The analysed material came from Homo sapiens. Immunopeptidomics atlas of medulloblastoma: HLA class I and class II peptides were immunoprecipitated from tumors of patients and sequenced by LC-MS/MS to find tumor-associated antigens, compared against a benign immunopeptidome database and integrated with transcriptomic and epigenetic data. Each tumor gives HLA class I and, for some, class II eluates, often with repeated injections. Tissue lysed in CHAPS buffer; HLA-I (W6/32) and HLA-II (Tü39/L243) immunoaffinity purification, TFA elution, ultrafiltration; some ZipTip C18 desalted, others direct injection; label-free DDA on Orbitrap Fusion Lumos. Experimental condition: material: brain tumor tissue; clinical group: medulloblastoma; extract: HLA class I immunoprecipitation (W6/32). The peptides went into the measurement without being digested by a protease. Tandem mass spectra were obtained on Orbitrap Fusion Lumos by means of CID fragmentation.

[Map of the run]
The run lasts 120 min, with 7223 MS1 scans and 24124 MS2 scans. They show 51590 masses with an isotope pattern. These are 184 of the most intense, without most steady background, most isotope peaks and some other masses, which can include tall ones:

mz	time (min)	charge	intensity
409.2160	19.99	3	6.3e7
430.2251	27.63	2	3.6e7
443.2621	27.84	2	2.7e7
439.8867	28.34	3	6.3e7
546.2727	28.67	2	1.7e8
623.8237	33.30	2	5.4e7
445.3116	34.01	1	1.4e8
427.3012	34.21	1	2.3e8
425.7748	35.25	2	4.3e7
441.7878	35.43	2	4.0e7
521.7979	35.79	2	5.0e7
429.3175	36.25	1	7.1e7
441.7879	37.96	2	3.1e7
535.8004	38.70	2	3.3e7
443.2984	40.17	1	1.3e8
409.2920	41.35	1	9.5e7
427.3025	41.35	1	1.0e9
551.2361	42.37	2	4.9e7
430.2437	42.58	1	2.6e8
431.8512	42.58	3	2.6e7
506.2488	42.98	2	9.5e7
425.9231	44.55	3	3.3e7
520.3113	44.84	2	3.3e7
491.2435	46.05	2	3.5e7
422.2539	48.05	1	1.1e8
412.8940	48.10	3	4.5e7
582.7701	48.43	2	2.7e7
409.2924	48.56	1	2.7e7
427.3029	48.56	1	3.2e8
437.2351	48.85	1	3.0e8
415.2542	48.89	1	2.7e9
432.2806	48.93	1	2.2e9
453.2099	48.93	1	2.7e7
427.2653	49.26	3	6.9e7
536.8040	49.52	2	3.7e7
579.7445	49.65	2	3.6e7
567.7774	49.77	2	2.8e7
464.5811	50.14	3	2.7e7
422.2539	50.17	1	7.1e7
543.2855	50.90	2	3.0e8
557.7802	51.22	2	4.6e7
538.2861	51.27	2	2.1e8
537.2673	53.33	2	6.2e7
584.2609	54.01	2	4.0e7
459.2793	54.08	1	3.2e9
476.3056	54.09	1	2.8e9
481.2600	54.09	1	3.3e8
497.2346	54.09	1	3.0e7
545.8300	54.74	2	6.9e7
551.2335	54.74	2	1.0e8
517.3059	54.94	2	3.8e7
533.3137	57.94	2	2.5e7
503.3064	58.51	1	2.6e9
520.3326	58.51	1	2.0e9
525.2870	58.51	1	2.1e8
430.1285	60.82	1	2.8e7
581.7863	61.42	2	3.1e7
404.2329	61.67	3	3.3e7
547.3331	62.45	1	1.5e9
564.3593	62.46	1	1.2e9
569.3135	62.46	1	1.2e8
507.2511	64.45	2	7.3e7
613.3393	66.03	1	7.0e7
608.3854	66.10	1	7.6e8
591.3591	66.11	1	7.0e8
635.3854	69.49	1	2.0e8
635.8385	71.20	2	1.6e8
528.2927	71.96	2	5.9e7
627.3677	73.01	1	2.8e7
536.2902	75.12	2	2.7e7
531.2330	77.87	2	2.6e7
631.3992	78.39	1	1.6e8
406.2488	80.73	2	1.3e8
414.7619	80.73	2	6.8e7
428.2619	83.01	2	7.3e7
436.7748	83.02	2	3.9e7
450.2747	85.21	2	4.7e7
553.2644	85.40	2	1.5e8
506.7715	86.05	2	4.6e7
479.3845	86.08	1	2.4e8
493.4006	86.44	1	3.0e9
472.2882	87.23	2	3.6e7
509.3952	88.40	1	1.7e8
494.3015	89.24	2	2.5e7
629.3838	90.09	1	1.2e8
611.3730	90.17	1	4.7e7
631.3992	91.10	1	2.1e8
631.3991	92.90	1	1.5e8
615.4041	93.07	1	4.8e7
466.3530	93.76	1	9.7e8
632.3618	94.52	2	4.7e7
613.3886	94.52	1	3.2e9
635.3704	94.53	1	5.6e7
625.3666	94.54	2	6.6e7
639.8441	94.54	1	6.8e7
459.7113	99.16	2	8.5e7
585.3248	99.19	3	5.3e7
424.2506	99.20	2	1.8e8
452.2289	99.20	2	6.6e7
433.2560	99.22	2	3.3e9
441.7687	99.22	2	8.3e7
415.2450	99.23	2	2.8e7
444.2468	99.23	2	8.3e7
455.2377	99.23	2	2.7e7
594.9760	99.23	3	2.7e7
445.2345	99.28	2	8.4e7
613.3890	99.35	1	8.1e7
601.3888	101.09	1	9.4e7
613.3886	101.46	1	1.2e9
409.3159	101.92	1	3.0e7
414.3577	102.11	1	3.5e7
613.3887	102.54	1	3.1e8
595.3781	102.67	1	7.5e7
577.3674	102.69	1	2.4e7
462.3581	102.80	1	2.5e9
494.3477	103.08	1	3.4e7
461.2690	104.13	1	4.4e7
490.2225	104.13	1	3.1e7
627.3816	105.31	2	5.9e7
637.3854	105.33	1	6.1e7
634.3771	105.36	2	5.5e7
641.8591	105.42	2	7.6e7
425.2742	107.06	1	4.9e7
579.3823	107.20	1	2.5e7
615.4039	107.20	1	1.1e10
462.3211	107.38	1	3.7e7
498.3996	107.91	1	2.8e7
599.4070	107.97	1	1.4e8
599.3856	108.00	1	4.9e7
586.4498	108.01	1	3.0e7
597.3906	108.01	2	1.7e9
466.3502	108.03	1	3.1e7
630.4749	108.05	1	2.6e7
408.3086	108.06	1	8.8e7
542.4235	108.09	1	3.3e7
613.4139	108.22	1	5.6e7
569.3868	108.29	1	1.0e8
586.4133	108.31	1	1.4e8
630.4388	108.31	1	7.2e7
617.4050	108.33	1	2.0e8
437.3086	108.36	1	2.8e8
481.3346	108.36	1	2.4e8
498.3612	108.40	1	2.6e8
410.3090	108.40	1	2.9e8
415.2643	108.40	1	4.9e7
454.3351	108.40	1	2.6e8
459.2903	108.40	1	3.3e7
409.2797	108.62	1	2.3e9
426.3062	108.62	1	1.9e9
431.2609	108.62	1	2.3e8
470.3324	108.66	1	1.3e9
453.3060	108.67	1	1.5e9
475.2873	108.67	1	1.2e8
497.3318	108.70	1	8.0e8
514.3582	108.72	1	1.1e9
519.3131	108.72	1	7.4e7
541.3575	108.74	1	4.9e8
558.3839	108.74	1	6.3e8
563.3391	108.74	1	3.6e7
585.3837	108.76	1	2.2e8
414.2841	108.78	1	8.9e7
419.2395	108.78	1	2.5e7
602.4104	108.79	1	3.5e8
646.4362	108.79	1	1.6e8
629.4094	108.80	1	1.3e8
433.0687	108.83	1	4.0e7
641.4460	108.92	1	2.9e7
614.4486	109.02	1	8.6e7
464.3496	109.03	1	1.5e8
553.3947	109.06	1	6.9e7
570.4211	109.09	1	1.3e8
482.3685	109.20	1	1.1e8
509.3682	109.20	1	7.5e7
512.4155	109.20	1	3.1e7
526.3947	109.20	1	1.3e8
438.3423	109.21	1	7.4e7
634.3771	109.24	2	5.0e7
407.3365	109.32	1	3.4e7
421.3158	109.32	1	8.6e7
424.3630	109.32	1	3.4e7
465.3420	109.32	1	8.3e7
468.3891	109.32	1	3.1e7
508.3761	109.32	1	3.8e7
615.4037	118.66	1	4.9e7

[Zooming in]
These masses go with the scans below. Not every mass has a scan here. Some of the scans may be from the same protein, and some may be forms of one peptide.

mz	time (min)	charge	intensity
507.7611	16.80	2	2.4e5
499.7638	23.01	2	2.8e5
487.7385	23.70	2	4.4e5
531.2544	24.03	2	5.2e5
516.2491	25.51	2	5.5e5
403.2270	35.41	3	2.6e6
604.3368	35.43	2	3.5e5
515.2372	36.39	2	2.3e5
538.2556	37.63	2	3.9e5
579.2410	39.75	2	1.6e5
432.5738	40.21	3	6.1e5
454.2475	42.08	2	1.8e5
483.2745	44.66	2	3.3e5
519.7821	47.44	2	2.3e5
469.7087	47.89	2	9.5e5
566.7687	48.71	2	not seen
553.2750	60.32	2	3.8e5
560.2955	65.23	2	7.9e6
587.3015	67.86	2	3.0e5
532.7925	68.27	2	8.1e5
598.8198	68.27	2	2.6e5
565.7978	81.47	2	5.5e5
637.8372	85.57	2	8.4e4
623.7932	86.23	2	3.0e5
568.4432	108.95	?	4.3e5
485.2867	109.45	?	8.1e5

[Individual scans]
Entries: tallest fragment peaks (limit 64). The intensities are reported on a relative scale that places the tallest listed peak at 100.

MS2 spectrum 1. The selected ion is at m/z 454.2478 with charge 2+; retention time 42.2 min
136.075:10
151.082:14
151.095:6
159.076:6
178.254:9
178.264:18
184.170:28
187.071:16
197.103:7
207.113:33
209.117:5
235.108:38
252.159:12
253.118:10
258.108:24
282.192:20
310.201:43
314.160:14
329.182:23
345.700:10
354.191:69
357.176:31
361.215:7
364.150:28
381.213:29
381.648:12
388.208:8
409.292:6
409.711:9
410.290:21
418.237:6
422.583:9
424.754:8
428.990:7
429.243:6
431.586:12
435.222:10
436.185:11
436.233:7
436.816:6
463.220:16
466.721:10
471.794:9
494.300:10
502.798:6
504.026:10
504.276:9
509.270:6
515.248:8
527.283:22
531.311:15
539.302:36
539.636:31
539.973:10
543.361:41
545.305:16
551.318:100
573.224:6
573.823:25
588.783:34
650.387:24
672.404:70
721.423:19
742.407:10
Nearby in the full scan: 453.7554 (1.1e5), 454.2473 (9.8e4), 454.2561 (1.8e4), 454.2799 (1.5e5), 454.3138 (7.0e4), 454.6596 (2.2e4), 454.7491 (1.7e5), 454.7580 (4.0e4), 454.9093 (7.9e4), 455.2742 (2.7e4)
Ion assignments:
y2 +SF	253.12
y3 +K	381.21
y4 +I	494.30
y5 +G	551.32
y6 +V	650.39
y7 +A	721.42
y7^2+	361.22
b2 +GE	187.07
b3 +A	258.11
b4 +V	357.18
b6 +GI	527.28
b8 +KS	742.41
y2-H2O	235.11
b6-H2O	509.27
a2	159.08
a4	329.18
Candidates, best first:
1) GEAVGIKSF	0.99

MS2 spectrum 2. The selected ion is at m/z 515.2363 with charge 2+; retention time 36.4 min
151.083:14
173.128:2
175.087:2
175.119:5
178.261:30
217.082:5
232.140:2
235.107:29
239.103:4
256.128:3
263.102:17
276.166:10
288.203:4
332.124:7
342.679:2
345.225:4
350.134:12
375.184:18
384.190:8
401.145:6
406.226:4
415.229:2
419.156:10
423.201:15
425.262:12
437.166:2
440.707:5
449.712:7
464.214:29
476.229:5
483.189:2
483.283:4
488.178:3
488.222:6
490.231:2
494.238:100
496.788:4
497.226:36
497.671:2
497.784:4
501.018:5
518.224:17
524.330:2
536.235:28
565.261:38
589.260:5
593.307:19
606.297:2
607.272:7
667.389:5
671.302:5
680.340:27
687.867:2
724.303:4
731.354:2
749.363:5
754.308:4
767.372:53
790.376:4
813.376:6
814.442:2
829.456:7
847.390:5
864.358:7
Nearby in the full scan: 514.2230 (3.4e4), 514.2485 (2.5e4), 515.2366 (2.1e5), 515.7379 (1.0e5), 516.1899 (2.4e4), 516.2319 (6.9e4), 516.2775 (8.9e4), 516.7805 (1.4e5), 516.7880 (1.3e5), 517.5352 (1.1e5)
Ion assignments:
y1 +R	175.12
y2 +T	276.17
y3 +M(ox)	423.20
y4 +A	494.24
y5 +V	593.31
y6 +S	680.34
y7 +S	767.37
y7^2+	384.19
b2 +DF	263.10
b3 +S	350.13
b4 +S	437.17
b5 +V	536.24
b6 +A	607.27
b7 +M(ox)	754.31
y4-H2O	476.23
y7-H2O	749.36
y7-H2O^2+	375.18
b3-H2O	332.12
b4-H2O	419.16
b5-H2O	518.22
b6-H2O	589.26
a2	235.11
Candidates, best first:
1) DFSSVAM(ox)TR	0.99

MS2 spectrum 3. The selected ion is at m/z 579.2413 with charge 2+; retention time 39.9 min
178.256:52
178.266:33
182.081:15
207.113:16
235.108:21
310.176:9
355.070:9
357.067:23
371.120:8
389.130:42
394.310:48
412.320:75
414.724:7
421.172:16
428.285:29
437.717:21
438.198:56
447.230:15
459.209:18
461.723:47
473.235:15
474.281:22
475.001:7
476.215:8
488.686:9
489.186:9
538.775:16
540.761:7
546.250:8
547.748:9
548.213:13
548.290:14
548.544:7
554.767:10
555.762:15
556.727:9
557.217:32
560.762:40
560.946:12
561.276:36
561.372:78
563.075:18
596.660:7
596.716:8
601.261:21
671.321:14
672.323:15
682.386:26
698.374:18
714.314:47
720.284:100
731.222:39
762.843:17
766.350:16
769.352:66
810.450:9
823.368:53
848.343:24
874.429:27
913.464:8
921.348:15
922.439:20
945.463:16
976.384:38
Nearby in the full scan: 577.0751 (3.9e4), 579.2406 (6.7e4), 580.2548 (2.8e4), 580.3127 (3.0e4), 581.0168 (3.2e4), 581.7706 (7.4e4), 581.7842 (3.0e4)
Ion assignments:
y1 +Y	182.08
y3 +QQ	438.20
y4 +Y	601.26
y6 +PA	769.35
b4	389.13
b6 +PA	557.22
b7 +Y	720.28
b8 +Q	848.34
y3-NH3	421.17
b4-H2O	371.12
Candidates, best first:
1) GESDPAYQQY	0.99

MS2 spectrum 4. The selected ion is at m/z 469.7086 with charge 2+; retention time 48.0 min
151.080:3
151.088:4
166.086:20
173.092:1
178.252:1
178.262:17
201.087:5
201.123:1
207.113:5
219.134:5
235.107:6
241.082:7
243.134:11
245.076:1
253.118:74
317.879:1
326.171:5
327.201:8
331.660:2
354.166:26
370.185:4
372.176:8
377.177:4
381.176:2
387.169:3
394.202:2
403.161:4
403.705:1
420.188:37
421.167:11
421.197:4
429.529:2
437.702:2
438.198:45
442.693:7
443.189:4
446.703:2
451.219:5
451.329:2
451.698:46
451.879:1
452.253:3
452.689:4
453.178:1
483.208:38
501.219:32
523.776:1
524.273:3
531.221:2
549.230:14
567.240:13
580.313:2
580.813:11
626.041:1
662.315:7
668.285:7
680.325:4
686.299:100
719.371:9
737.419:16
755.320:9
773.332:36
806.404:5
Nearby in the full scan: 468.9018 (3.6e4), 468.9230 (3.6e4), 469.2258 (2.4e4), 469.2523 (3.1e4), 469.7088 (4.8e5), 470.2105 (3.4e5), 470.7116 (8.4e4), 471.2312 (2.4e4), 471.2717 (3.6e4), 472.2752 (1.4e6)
Ion assignments:
y1 +F	166.09
y2 +S	253.12
y3 +Q	381.18
y4 +G	438.20
y5 +E	567.24
y6 +L	680.33
b3 +EEL	372.18
b4 +E	501.22
b6 +GQ	686.30
b7 +S	773.33
y2-H2O	235.11
y4-H2O	420.19
y5-H2O	549.23
y6-H2O	662.32
b2-H2O	241.08
b3-H2O	354.17
b4-H2O	483.21
b6-H2O	668.29
b7-H2O	755.32
internal-EL	243.13
Candidates, best first:
1) EELEGQSF	0.99

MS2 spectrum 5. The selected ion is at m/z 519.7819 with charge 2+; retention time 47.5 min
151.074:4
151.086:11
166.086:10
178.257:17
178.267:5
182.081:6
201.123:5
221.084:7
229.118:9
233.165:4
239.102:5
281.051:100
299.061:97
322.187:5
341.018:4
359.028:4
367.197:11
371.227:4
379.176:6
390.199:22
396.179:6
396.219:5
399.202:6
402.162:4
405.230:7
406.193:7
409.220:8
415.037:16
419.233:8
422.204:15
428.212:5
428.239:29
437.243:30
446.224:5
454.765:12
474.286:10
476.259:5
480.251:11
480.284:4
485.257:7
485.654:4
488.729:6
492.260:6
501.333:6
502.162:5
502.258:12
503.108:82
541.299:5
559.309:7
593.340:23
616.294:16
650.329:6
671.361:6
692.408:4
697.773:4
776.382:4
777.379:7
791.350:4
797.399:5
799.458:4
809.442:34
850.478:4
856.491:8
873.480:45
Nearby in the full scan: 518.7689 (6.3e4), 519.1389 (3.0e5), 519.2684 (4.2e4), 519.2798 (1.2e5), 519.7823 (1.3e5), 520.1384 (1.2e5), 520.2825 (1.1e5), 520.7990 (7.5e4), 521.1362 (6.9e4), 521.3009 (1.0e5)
Ion assignments:
y1 +F	166.09
y2 +R	322.19
y3 +S	409.22
y4 +A	480.25
y5 +L	593.34
y6 +V	692.41
y8 +AS	850.48
b5	446.22
b6 +L	559.31
b9 +ASR	873.48
b9^2+	437.24
b5-H2O	428.21
b6-H2O	541.30
b9-H2O^2+	428.24
internal-ASVL	371.23
Candidates, best first:
1) TSASVLASRF	0.99

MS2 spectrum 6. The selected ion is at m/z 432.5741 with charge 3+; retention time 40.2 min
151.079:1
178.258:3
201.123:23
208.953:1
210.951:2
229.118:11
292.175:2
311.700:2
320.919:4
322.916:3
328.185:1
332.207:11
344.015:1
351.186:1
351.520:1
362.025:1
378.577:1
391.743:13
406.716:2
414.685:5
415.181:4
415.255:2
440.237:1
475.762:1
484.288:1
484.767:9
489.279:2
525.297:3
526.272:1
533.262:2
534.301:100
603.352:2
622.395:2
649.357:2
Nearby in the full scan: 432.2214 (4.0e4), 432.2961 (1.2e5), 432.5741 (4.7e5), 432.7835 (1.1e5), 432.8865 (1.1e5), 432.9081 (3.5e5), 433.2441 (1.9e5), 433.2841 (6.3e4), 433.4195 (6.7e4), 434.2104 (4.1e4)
Ion assignments:
y5	489.28
y8^2+ +PPE	406.72
y9^2+ +R	484.77
y10^2+ +V	534.30
b2 +DI	229.12
b3 +V	328.19
b4 +R	484.29
y9-H2O^2+	475.76
y10-H2O^2+	525.30
a2	201.12
Candidates, best first:
1) DIVRPPESGLGR	0.90

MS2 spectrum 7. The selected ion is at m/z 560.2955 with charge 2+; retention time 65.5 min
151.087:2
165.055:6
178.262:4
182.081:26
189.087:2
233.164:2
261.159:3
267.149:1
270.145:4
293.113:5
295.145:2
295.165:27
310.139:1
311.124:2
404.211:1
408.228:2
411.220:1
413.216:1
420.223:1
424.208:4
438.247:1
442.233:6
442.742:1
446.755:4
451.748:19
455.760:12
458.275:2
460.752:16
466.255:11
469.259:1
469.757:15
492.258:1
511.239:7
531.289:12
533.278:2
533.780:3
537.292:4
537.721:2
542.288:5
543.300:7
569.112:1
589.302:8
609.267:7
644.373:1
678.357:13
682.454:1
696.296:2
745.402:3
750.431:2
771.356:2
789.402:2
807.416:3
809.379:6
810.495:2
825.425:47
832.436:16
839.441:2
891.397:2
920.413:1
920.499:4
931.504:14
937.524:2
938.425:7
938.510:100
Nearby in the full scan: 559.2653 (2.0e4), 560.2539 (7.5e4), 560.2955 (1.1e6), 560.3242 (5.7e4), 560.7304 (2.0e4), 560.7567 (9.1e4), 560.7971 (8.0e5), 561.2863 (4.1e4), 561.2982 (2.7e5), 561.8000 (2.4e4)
Ion assignments:
y1 +Y	182.08
y2 +L	295.17
y3 +F	442.23
y4 +F	589.30
y5 +R	745.40
y6 +S	832.44
y7 +V	931.50
y7^2+	466.26
b2 +ST	189.09
b5 +VSR	531.29
b6 +F	678.36
b7 +F	825.43
b7^2+	413.22
b8 +L	938.51
b8^2+	469.76
b3-H2O	270.15
b7-H2O	807.42
b7-H2O^2+	404.21
b8-H2O	920.50
b8-H2O^2+	460.75
internal-FL-CO	233.16
internal-FL	261.16
internal-FF-CO	267.15
internal-FF	295.15
internal-FFL	408.23
Candidates, best first:
1) STVSRFFLY	0.99
Probably mixed in: FSNPYSIEY (2+), giving y2 311.12, y3 424.21, y4 511.24, b5 609.27, b6 696.30, y6 771.36, b7 809.38, b8 938.43

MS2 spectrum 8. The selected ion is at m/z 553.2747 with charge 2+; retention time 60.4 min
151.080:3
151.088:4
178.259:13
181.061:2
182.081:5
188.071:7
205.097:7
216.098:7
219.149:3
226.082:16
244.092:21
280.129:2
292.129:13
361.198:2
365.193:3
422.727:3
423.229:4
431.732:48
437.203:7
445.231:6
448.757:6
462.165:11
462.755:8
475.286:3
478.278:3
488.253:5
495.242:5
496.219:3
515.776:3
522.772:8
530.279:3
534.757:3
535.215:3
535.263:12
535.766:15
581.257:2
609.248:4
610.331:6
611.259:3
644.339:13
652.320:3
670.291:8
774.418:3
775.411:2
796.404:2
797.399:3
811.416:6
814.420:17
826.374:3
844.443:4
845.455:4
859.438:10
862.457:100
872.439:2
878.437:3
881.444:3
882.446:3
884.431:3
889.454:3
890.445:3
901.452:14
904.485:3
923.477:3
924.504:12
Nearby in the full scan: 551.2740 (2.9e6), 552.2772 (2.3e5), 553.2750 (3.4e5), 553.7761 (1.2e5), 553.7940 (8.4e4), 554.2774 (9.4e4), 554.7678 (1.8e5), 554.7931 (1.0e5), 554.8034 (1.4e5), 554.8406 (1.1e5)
Ion assignments:
y1 +W	205.10
y2 +S	292.13
y4 +GF	496.22
y5 +R	652.32
y7 +PL	862.46
y7^2+	431.73
b2 +NE	244.09
b5 +PLR	610.33
b7 +GF	814.42
b8 +S	901.45
y7-H2O	844.44
y7-H2O^2+	422.73
b2-H2O	226.08
b4-NH3	437.20
b7-H2O	796.40
b7-NH3	797.40
b8-NH3	884.43
a2	216.10
internal-RGF	361.20
Candidates, best first:
1) NEPLRGFSW	0.99

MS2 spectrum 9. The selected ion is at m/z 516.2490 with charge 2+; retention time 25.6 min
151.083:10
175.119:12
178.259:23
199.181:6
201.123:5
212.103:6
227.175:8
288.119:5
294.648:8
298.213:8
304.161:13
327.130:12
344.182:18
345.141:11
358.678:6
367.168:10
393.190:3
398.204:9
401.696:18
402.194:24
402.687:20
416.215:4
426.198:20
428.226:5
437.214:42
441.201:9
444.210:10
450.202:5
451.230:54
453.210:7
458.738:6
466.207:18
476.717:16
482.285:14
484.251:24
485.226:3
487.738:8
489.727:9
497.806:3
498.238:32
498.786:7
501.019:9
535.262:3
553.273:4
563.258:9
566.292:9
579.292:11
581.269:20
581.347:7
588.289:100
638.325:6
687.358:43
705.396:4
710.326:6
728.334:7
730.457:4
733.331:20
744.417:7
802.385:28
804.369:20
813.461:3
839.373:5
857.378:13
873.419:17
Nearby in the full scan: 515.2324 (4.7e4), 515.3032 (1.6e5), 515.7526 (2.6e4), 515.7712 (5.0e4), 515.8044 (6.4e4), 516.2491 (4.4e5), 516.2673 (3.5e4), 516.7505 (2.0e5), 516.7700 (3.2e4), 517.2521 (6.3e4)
Ion assignments:
y1 +R	175.12
y2 +E	304.16
y3 +F	451.23
y4 +H	588.29
y4^2+	294.65
y5 +V	687.36
y5^2+	344.18
y6 +D	802.39
y6^2+	401.70
y7 +A	873.42
y7^2+	437.21
y8^2+ +T	487.74
b4	345.14
b5 +V	444.21
b6 +H	581.27
b7 +F	728.33
b8 +E	857.38
b3-H2O	212.10
b4-H2O	327.13
b5-H2O	426.20
b6-H2O	563.26
b7-H2O	710.33
b8-H2O	839.37
a5	416.22
a6	553.27
internal-TAD	288.12
Candidates, best first:
1) GTADVHFER	0.99

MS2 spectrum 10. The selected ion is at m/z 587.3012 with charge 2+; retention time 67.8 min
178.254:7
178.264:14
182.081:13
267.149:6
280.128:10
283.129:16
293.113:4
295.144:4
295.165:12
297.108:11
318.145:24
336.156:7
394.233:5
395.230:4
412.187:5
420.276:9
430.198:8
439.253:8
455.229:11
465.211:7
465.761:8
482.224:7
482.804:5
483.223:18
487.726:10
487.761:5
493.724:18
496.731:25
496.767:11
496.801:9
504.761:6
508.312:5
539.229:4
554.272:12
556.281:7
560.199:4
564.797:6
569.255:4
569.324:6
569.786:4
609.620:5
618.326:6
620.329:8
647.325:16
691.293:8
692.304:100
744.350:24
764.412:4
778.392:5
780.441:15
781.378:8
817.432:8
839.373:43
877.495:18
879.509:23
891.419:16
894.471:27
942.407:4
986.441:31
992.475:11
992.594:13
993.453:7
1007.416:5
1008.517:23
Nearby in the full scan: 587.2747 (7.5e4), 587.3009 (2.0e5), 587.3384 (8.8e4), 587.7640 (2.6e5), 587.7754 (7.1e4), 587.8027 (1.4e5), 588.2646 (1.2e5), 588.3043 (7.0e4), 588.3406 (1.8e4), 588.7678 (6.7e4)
Ion assignments:
y2 +NF	280.13
y4 +YL	556.28
b5	618.33
b6 +Y	781.38
b7 +L	894.47
b8 +N	1008.52
b8^2+	504.76
Candidates, best first:
1) KVFDQYLNF	0.55
2) FGSVQVYLNF	0.20
3) HFPATPLLDY	0.10

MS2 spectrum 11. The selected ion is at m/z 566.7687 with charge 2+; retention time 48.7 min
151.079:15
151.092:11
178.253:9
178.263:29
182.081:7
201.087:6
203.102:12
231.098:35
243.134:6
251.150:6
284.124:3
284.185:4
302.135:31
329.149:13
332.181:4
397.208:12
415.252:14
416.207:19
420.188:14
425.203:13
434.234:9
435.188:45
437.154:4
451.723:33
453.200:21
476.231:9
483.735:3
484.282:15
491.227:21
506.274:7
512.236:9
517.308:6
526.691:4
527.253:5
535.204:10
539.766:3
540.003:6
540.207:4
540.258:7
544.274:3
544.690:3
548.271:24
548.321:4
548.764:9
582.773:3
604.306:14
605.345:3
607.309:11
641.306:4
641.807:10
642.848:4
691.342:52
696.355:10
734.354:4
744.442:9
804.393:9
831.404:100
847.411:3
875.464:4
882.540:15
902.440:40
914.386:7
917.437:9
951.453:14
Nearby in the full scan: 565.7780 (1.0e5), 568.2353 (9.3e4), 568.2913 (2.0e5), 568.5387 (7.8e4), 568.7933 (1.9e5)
Ion assignments:
y1 +Y	182.08
y2 +F	329.15
y6	734.35
y7 +P	831.40
y7^2+	416.21
y8 +A	902.44
y8^2+	451.72
b2 +TE	231.10
b3 +A	302.14
b8	804.39
b9 +F	951.45
b9^2+	476.23
b3-H2O	284.12
a2	203.10
Candidates, best first:
1) TEAPGGYKFY	0.99
Probably mixed in: EEALSLAHTY (2+), giving y3 420.19, y4 491.23, y5 604.31, y6 691.34, y8 875.46

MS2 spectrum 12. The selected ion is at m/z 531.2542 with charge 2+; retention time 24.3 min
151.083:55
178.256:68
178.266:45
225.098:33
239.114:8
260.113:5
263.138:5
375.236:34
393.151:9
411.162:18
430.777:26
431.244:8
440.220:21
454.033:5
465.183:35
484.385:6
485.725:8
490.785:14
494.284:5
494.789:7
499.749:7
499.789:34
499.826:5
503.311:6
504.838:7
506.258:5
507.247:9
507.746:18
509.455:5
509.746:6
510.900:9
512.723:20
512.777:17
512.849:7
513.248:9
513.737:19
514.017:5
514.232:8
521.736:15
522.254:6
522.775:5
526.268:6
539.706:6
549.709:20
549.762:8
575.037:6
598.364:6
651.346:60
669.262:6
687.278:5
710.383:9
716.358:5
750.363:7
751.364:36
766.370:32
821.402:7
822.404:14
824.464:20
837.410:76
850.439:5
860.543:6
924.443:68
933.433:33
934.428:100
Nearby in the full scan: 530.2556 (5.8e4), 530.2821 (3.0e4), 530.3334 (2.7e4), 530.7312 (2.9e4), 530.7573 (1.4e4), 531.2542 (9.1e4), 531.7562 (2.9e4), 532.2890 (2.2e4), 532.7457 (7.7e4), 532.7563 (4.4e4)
Ion assignments:
y3 +TVR	375.24
y5 +FE	651.35
y6 +D	766.37
y7 +A	837.41
y8 +S	924.44
b2 +HS	225.10
b4 +AD	411.16
b6 +FE	687.28
b4-H2O	393.15
b6-H2O	669.26
prec-H2O^2+	522.25
Candidates, best first:
1) HSADFETVR	0.99

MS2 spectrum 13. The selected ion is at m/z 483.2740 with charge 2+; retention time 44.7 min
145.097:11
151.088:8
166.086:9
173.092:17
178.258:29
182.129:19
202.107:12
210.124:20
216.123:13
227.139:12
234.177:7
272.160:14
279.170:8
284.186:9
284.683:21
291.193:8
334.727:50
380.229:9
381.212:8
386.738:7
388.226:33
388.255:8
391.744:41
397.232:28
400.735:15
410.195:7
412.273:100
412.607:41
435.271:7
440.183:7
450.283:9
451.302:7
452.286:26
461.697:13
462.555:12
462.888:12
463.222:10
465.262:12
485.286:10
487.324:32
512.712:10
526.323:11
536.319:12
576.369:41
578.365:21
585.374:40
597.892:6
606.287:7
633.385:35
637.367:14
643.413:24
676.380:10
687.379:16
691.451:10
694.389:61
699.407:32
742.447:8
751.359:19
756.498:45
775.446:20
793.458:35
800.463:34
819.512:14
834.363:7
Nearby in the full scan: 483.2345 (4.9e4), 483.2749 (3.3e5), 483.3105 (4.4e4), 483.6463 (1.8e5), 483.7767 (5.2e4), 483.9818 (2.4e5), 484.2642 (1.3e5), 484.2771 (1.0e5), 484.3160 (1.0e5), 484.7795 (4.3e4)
Ion assignments:
y1 +F	166.09
y4 +LRT	536.32
y5 +T	637.37
y6 +G	694.39
b3 +GTL	272.16
b8	800.46
b8^2+	400.74
y6-H2O	676.38
Candidates, best first:
1) GTLGTLRTF	0.99

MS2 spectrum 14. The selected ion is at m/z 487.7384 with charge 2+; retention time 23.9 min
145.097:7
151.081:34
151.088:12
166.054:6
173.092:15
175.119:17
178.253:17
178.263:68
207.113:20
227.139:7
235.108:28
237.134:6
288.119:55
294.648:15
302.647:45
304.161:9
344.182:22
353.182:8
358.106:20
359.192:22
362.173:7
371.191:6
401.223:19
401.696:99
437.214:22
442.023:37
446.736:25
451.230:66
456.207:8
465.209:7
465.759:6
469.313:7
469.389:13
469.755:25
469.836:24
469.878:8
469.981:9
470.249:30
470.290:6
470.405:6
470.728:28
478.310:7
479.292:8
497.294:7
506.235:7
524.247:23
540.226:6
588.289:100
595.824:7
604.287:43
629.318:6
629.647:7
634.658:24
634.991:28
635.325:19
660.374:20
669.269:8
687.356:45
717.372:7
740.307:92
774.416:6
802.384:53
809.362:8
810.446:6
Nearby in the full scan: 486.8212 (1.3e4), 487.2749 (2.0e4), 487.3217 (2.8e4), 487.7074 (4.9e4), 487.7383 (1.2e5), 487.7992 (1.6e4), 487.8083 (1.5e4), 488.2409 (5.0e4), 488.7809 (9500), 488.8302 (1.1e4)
Against scan 9, the neutral mass is about 57.02 Da lighter. Shared peaks include that scan's y3, y4, y4^2+, y5, y5^2+, y6, y6^2+ and y7^2+. Shifted by that mass: that scan's b4 to 288.12 (b3 here), b6 to 524.25 (b5 here).
Ion assignments:
y1 +R	175.12
y2 +E	304.16
y3 +F	451.23
y4 +H	588.29
y4^2+	294.65
y5 +V	687.36
y5^2+	344.18
y6 +D	802.38
y6^2+	401.70
y7^2+ +A	437.21
b2 +TA	173.09
b3 +D	288.12
b5 +VH	524.25
b5-H2O	506.24
a2	145.10
Candidates, best first:
1) TADVHFER	0.99

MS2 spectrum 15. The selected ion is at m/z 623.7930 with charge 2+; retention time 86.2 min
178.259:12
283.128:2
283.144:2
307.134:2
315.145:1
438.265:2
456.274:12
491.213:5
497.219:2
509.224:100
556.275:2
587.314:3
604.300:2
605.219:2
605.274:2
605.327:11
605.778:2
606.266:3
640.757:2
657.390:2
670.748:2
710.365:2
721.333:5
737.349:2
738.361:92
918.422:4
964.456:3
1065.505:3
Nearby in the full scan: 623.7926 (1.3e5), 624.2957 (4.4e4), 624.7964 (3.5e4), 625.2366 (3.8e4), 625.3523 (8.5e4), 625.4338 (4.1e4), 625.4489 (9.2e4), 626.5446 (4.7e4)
Ion assignments:
y2 +TY	283.13
y4 +PE	509.22
b3 +FYW	497.22
b5 +QL	738.36
b7 +PE	964.46
b8 +T	1065.51
y4-H2O	491.21
y5-H2O	604.30
b5-NH3	721.33
a2	283.14
a5	710.37
internal-WQ	315.15
Candidates, best first:
1) FYWQLPETY	0.99

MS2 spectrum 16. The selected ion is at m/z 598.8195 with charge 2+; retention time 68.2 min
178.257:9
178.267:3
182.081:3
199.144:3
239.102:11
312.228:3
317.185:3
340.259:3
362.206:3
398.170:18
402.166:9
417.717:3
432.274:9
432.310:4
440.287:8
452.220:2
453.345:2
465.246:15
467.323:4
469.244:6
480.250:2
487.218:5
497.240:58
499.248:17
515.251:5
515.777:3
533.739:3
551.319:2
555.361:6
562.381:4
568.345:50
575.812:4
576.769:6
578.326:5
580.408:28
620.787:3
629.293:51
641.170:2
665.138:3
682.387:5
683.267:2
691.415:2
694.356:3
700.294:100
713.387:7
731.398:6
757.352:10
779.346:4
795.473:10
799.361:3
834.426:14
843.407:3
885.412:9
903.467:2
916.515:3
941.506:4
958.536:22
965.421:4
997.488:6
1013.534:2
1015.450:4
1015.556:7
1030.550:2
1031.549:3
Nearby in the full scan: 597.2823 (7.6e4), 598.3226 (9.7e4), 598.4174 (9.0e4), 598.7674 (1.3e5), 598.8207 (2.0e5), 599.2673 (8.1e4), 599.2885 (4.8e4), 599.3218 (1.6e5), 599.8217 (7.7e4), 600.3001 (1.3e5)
Ion assignments:
y1 +Y	182.08
y2 +G	239.10
y3 +Y	402.17
y4 +L	515.25
y5 +N	629.29
y7 +GA	757.35
y8 +Q	885.41
b2 +VV	199.14
b3 +L	312.23
b4 +Q	440.29
b6 +GA	568.35
b7 +N	682.39
b8 +L	795.47
b9 +Y	958.54
b10 +G	1015.56
y4-H2O	497.24
b6-NH3	551.32
b9-NH3	941.51
Candidates, best first:
1) VVLQGANLYGY	0.99

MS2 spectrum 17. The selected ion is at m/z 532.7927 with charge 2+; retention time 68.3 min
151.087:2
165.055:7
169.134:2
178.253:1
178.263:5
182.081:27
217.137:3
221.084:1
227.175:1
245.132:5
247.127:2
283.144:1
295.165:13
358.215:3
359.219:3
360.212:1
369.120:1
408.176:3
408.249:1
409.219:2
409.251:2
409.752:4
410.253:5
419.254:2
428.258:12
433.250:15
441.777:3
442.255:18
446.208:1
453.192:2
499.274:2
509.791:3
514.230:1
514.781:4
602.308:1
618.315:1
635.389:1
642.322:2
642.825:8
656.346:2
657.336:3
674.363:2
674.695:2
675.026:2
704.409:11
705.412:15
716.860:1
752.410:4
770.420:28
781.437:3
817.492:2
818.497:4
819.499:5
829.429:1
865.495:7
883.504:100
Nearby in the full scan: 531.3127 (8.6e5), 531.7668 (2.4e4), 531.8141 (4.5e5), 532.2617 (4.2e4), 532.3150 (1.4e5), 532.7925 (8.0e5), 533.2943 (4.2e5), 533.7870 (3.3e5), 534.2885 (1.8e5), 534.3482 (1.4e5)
Ion assignments:
y1 +Y	182.08
y2 +L	295.17
y3 +L	408.25
b4	409.22
b6 +TF	657.34
b7 +L	770.42
b8 +L	883.50
b8^2+	442.26
b7-H2O	752.41
b8-H2O	865.50
b8-H2O^2+	433.25
internal-LL	227.18
Candidates, best first:
1) TGLHTFLLY	0.99

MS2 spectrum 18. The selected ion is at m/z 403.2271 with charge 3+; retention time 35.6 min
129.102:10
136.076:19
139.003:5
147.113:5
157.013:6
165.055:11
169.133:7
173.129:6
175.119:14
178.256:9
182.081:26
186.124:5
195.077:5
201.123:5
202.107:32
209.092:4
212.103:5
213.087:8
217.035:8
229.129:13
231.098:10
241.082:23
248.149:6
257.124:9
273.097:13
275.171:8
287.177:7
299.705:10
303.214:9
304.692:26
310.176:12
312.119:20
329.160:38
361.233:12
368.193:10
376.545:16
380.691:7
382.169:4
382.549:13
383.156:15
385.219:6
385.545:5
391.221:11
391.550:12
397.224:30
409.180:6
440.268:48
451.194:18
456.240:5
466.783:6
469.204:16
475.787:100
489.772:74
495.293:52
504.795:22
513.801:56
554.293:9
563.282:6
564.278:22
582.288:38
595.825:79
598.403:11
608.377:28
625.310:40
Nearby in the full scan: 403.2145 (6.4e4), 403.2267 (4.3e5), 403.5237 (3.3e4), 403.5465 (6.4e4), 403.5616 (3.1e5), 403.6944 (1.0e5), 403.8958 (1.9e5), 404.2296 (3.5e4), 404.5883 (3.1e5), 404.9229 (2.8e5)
Ion assignments:
y1 +Y	182.08
y2 +K	310.18
y4 +GK	495.29
y4^2+	248.15
y5 +L	608.38
y5^2+	304.69
y6^2+ +L	361.23
y8^2+ +AS	440.27
y9^2+ +A	475.79
b10^2+	513.80
y9-H2O^2+	466.78
b2-NH3	241.08
b3-NH3	312.12
b4-H2O	382.17
b4-NH3	383.16
b5-H2O	469.20
b6-H2O	582.29
b10-H2O^2+	504.80
prec-H2O^3+	397.22
internal-SL-CO	173.13
internal-GK	186.12
internal-SL	201.12
imm. Y	136.08
Candidates, best first:
1) QEAASLLGKKY	0.99

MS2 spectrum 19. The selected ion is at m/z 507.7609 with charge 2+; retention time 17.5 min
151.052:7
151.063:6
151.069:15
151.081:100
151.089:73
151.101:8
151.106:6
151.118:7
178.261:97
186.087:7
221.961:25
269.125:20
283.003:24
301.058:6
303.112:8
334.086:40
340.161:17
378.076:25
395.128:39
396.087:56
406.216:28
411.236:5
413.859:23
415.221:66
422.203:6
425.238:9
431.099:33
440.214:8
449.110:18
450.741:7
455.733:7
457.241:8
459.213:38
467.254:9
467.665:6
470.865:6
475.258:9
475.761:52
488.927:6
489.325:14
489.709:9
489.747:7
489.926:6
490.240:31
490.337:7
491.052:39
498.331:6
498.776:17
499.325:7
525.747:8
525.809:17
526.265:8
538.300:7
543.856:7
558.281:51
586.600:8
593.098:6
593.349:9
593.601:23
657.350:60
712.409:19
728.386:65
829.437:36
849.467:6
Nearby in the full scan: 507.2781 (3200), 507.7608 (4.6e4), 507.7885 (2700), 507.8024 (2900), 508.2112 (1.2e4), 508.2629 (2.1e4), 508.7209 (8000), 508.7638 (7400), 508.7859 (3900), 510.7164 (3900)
Ion assignments:
y2 +HM(ox)	303.11
y3 +R	459.21
y4 +V	558.28
y5 +V	657.35
y6 +A	728.39
y7 +T	829.44
y7^2+	415.22
y8^2+ +A	450.74
b2 +NA	186.09
b5 +TAV	457.24
b7 +VR	712.41
b8 +H	849.47
b8^2+	425.24
y5-CH4SO	593.35
y7-H2O^2+	406.22
b3-H2O	269.13
b4-H2O	340.16
b5-NH3	440.21
b6-H2O	538.30
prec-CH4SO^2+	475.76
Candidates, best first:
1) NATAVVRHM(ox)	0.99

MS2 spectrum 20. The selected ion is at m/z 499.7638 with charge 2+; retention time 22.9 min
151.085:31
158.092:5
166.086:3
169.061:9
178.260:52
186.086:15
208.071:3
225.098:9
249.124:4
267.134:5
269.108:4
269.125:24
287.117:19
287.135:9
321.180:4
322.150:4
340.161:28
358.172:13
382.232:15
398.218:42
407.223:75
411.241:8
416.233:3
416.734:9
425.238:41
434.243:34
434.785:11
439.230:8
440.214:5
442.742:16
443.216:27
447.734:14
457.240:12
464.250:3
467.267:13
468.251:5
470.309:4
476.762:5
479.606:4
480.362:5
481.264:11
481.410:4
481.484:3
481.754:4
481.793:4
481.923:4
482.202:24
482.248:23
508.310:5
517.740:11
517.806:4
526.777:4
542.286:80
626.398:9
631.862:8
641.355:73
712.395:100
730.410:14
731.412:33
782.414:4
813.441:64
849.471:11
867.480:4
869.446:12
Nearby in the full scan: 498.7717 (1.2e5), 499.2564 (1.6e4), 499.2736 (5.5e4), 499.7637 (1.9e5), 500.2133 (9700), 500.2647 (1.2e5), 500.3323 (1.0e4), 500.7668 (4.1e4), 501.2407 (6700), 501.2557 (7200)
Relative to scan 19, the neutral mass is about 15.99 Da lighter. The peaks in common include that scan's b2, b5, b8 and b8^2+. Shifted by that mass: scan 19's y2 to 287.12, y3 to 443.22, y4 to 542.29, y5 to 641.36, y6 to 712.40.
Ion assignments:
y2 +HM	287.12
y3 +R	443.22
y4 +V	542.29
y5 +V	641.36
y5^2+	321.18
y6 +A	712.40
y7 +T	813.44
y7^2+	407.22
y8^2+ +A	442.74
b2 +NA	186.09
b3 +T	287.14
b4 +A	358.17
b5 +V	457.24
b8 +VRH	849.47
b8^2+	425.24
y2-H2O	269.11
y7-H2O^2+	398.22
b2-NH3	169.06
b3-H2O	269.13
b4-H2O	340.16
b5-H2O	439.23
b5-NH3	440.21
b8-H2O^2+	416.23
a2	158.09
Candidates, best first:
1) NATAVVRHM	0.99

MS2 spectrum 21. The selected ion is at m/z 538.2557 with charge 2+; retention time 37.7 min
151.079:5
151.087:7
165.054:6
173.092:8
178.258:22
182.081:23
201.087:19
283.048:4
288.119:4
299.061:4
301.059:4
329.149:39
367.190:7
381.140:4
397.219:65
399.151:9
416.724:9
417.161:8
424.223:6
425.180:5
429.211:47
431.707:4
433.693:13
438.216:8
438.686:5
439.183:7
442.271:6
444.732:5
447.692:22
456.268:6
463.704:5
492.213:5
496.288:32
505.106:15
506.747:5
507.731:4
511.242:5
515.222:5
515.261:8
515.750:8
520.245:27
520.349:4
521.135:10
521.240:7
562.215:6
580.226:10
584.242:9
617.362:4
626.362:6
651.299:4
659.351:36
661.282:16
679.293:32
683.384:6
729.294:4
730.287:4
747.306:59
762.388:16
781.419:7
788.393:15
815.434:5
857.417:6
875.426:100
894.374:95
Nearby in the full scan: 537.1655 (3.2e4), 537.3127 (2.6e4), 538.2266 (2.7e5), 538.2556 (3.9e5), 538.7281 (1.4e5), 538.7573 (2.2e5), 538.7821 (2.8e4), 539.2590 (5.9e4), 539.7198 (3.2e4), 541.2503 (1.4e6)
Ion assignments:
y3 +HQL	397.22
y4 +V	496.29
y5 +Y	659.35
y6 +E	788.39
y7 +S	875.43
y7^2+	438.22
b2 +AE	201.09
b3 +S	288.12
b4 +E	417.16
b5 +Y	580.23
b6 +V	679.29
y7-H2O	857.42
y7-H2O^2+	429.21
b4-H2O	399.15
b5-H2O	562.22
b6-H2O	661.28
b8-H2O^2+	463.70
a2	173.09
a6	651.30
Candidates, best first:
1) AESEYVHQL	0.99

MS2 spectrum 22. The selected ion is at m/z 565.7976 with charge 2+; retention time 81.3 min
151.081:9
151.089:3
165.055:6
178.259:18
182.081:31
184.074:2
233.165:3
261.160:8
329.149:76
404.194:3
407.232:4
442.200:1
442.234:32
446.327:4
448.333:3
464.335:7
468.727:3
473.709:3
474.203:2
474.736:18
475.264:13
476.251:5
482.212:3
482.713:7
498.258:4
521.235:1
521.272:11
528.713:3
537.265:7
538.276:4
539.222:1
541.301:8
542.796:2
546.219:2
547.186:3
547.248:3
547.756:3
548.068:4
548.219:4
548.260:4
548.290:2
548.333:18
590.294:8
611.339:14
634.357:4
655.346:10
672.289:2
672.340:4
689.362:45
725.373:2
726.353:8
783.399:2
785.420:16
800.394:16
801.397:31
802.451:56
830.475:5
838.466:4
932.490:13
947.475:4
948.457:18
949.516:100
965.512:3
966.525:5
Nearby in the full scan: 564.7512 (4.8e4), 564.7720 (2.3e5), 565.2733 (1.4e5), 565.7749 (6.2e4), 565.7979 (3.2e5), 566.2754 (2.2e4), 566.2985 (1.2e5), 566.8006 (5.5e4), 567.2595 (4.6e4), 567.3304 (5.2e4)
Ion assignments:
y1 +Y	182.08
y2 +F	329.15
y3 +L	442.23
y4 +V	541.30
y5 +N	655.35
y6 +Q	783.40
b4	476.25
b5 +N	590.29
b6 +V	689.36
b7 +L	802.45
b8 +F	949.52
b6-NH3	672.34
b7-NH3	785.42
b8-NH3	932.49
internal-LF-CO	233.17
internal-LF	261.16
Candidates, best first:
1) ALYQNVLFY	0.99
Probably mixed in: TEAPVLNIQF (2+), giving y3 407.23, b5 498.26, y4 521.27, b6 611.34, y5 634.36, y7 830.48, b8 838.47, b9 966.53

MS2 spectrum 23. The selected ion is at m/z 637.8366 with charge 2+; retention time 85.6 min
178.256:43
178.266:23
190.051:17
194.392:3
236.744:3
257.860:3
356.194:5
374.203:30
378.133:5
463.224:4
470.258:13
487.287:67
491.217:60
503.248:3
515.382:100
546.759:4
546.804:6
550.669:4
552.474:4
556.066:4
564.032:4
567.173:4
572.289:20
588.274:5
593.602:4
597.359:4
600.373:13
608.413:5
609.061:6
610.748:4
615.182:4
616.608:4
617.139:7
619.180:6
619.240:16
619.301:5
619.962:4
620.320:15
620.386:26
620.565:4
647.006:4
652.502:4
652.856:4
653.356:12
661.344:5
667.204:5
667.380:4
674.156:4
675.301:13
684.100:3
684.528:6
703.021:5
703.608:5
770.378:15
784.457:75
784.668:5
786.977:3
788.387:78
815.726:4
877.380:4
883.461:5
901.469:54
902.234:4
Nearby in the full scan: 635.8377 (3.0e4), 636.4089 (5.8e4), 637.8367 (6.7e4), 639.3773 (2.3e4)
Ion assignments:
y3 +NQL	374.20
y4 +L	487.29
y5 +I	600.37
y7 +PS	784.46
b3 +TEM(ox)	378.13
b4 +L	491.22
b5 +P	588.27
b6 +S	675.30
b7 +I	788.39
b8 +L	901.47
y3-H2O	356.19
y4-NH3	470.26
b7-H2O	770.38
b8-H2O	883.46
a4	463.22
Candidates, best first:
1) TEM(ox)LPSILNQL	0.99

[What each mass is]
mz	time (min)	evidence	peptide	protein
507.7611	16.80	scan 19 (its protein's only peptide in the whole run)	NATAVVRHM(ox)	CAMK1D (or a close relative) (rests on one peptide)
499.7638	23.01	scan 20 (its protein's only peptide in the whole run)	NATAVVRHM	CAMK1D (or a close relative) (rests on one peptide)
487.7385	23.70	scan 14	TADVHFER	ALYREF
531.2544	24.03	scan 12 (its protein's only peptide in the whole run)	HSADFETVR	ACTR2 (rests on one peptide)
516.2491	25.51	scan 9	GTADVHFER	ALYREF
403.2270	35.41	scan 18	QEAASLLGKKY	NASP
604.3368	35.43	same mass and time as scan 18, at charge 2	QEAASLLGKKY	NASP
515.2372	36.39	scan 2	DFSSVAM(ox)TR	KIF1B
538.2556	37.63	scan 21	AESEYVHQL	RASGRF2
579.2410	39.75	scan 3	GESDPAYQQY	PDIA4
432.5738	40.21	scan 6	DIVRPPESGLGR	EPS8
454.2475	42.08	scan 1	GEAVGIKSF	ITGA7
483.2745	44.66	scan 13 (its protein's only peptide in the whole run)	GTLGTLRTF	ANXA9 (rests on one peptide)
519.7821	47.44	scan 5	TSASVLASRF	PDIA4
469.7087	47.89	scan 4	EELEGQSF	GIMAP7
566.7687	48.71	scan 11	TEAPGGYKFY	GLOD4
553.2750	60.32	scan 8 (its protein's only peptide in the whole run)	NEPLRGFSW	CLEC14A (rests on one peptide)
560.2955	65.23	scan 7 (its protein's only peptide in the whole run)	STVSRFFLY	UTP4 (rests on one peptide)
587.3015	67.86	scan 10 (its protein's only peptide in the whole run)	KVFDQYLNF (uncertain)	SCFD1, if the peptide is right (rests on one peptide)
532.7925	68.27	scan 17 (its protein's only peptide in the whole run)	TGLHTFLLY	VMP1 (rests on one peptide)
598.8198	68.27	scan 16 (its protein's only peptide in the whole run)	VVLQGANLYGY	TVP23B (rests on one peptide)
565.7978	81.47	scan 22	ALYQNVLFY	RASGRF2
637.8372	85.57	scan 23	TEM(ox)LPSILNQL	BTF3
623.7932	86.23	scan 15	FYWQLPETY	HSPG2
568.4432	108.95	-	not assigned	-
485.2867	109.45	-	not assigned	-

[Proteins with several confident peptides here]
- Scans 3 and 5: 2 peptides of Protein disulfide-isomerase A4 (PDIA4, P13667). These scans cover residues 123-132 and 314-323 of its 645 residues.
- Scans 9 and 14: 2 peptides of THO complex subunit 4 (ALYREF, Q86V81). These scans cover residues 147-155 of its 257 residues.
- Scans 21 and 22: 2 peptides of Ras-specific guanine nucleotide-releasing factor 2 (RASGRF2, O14827). These scans cover residues 45-53 and 254-262 of its 1237 residues.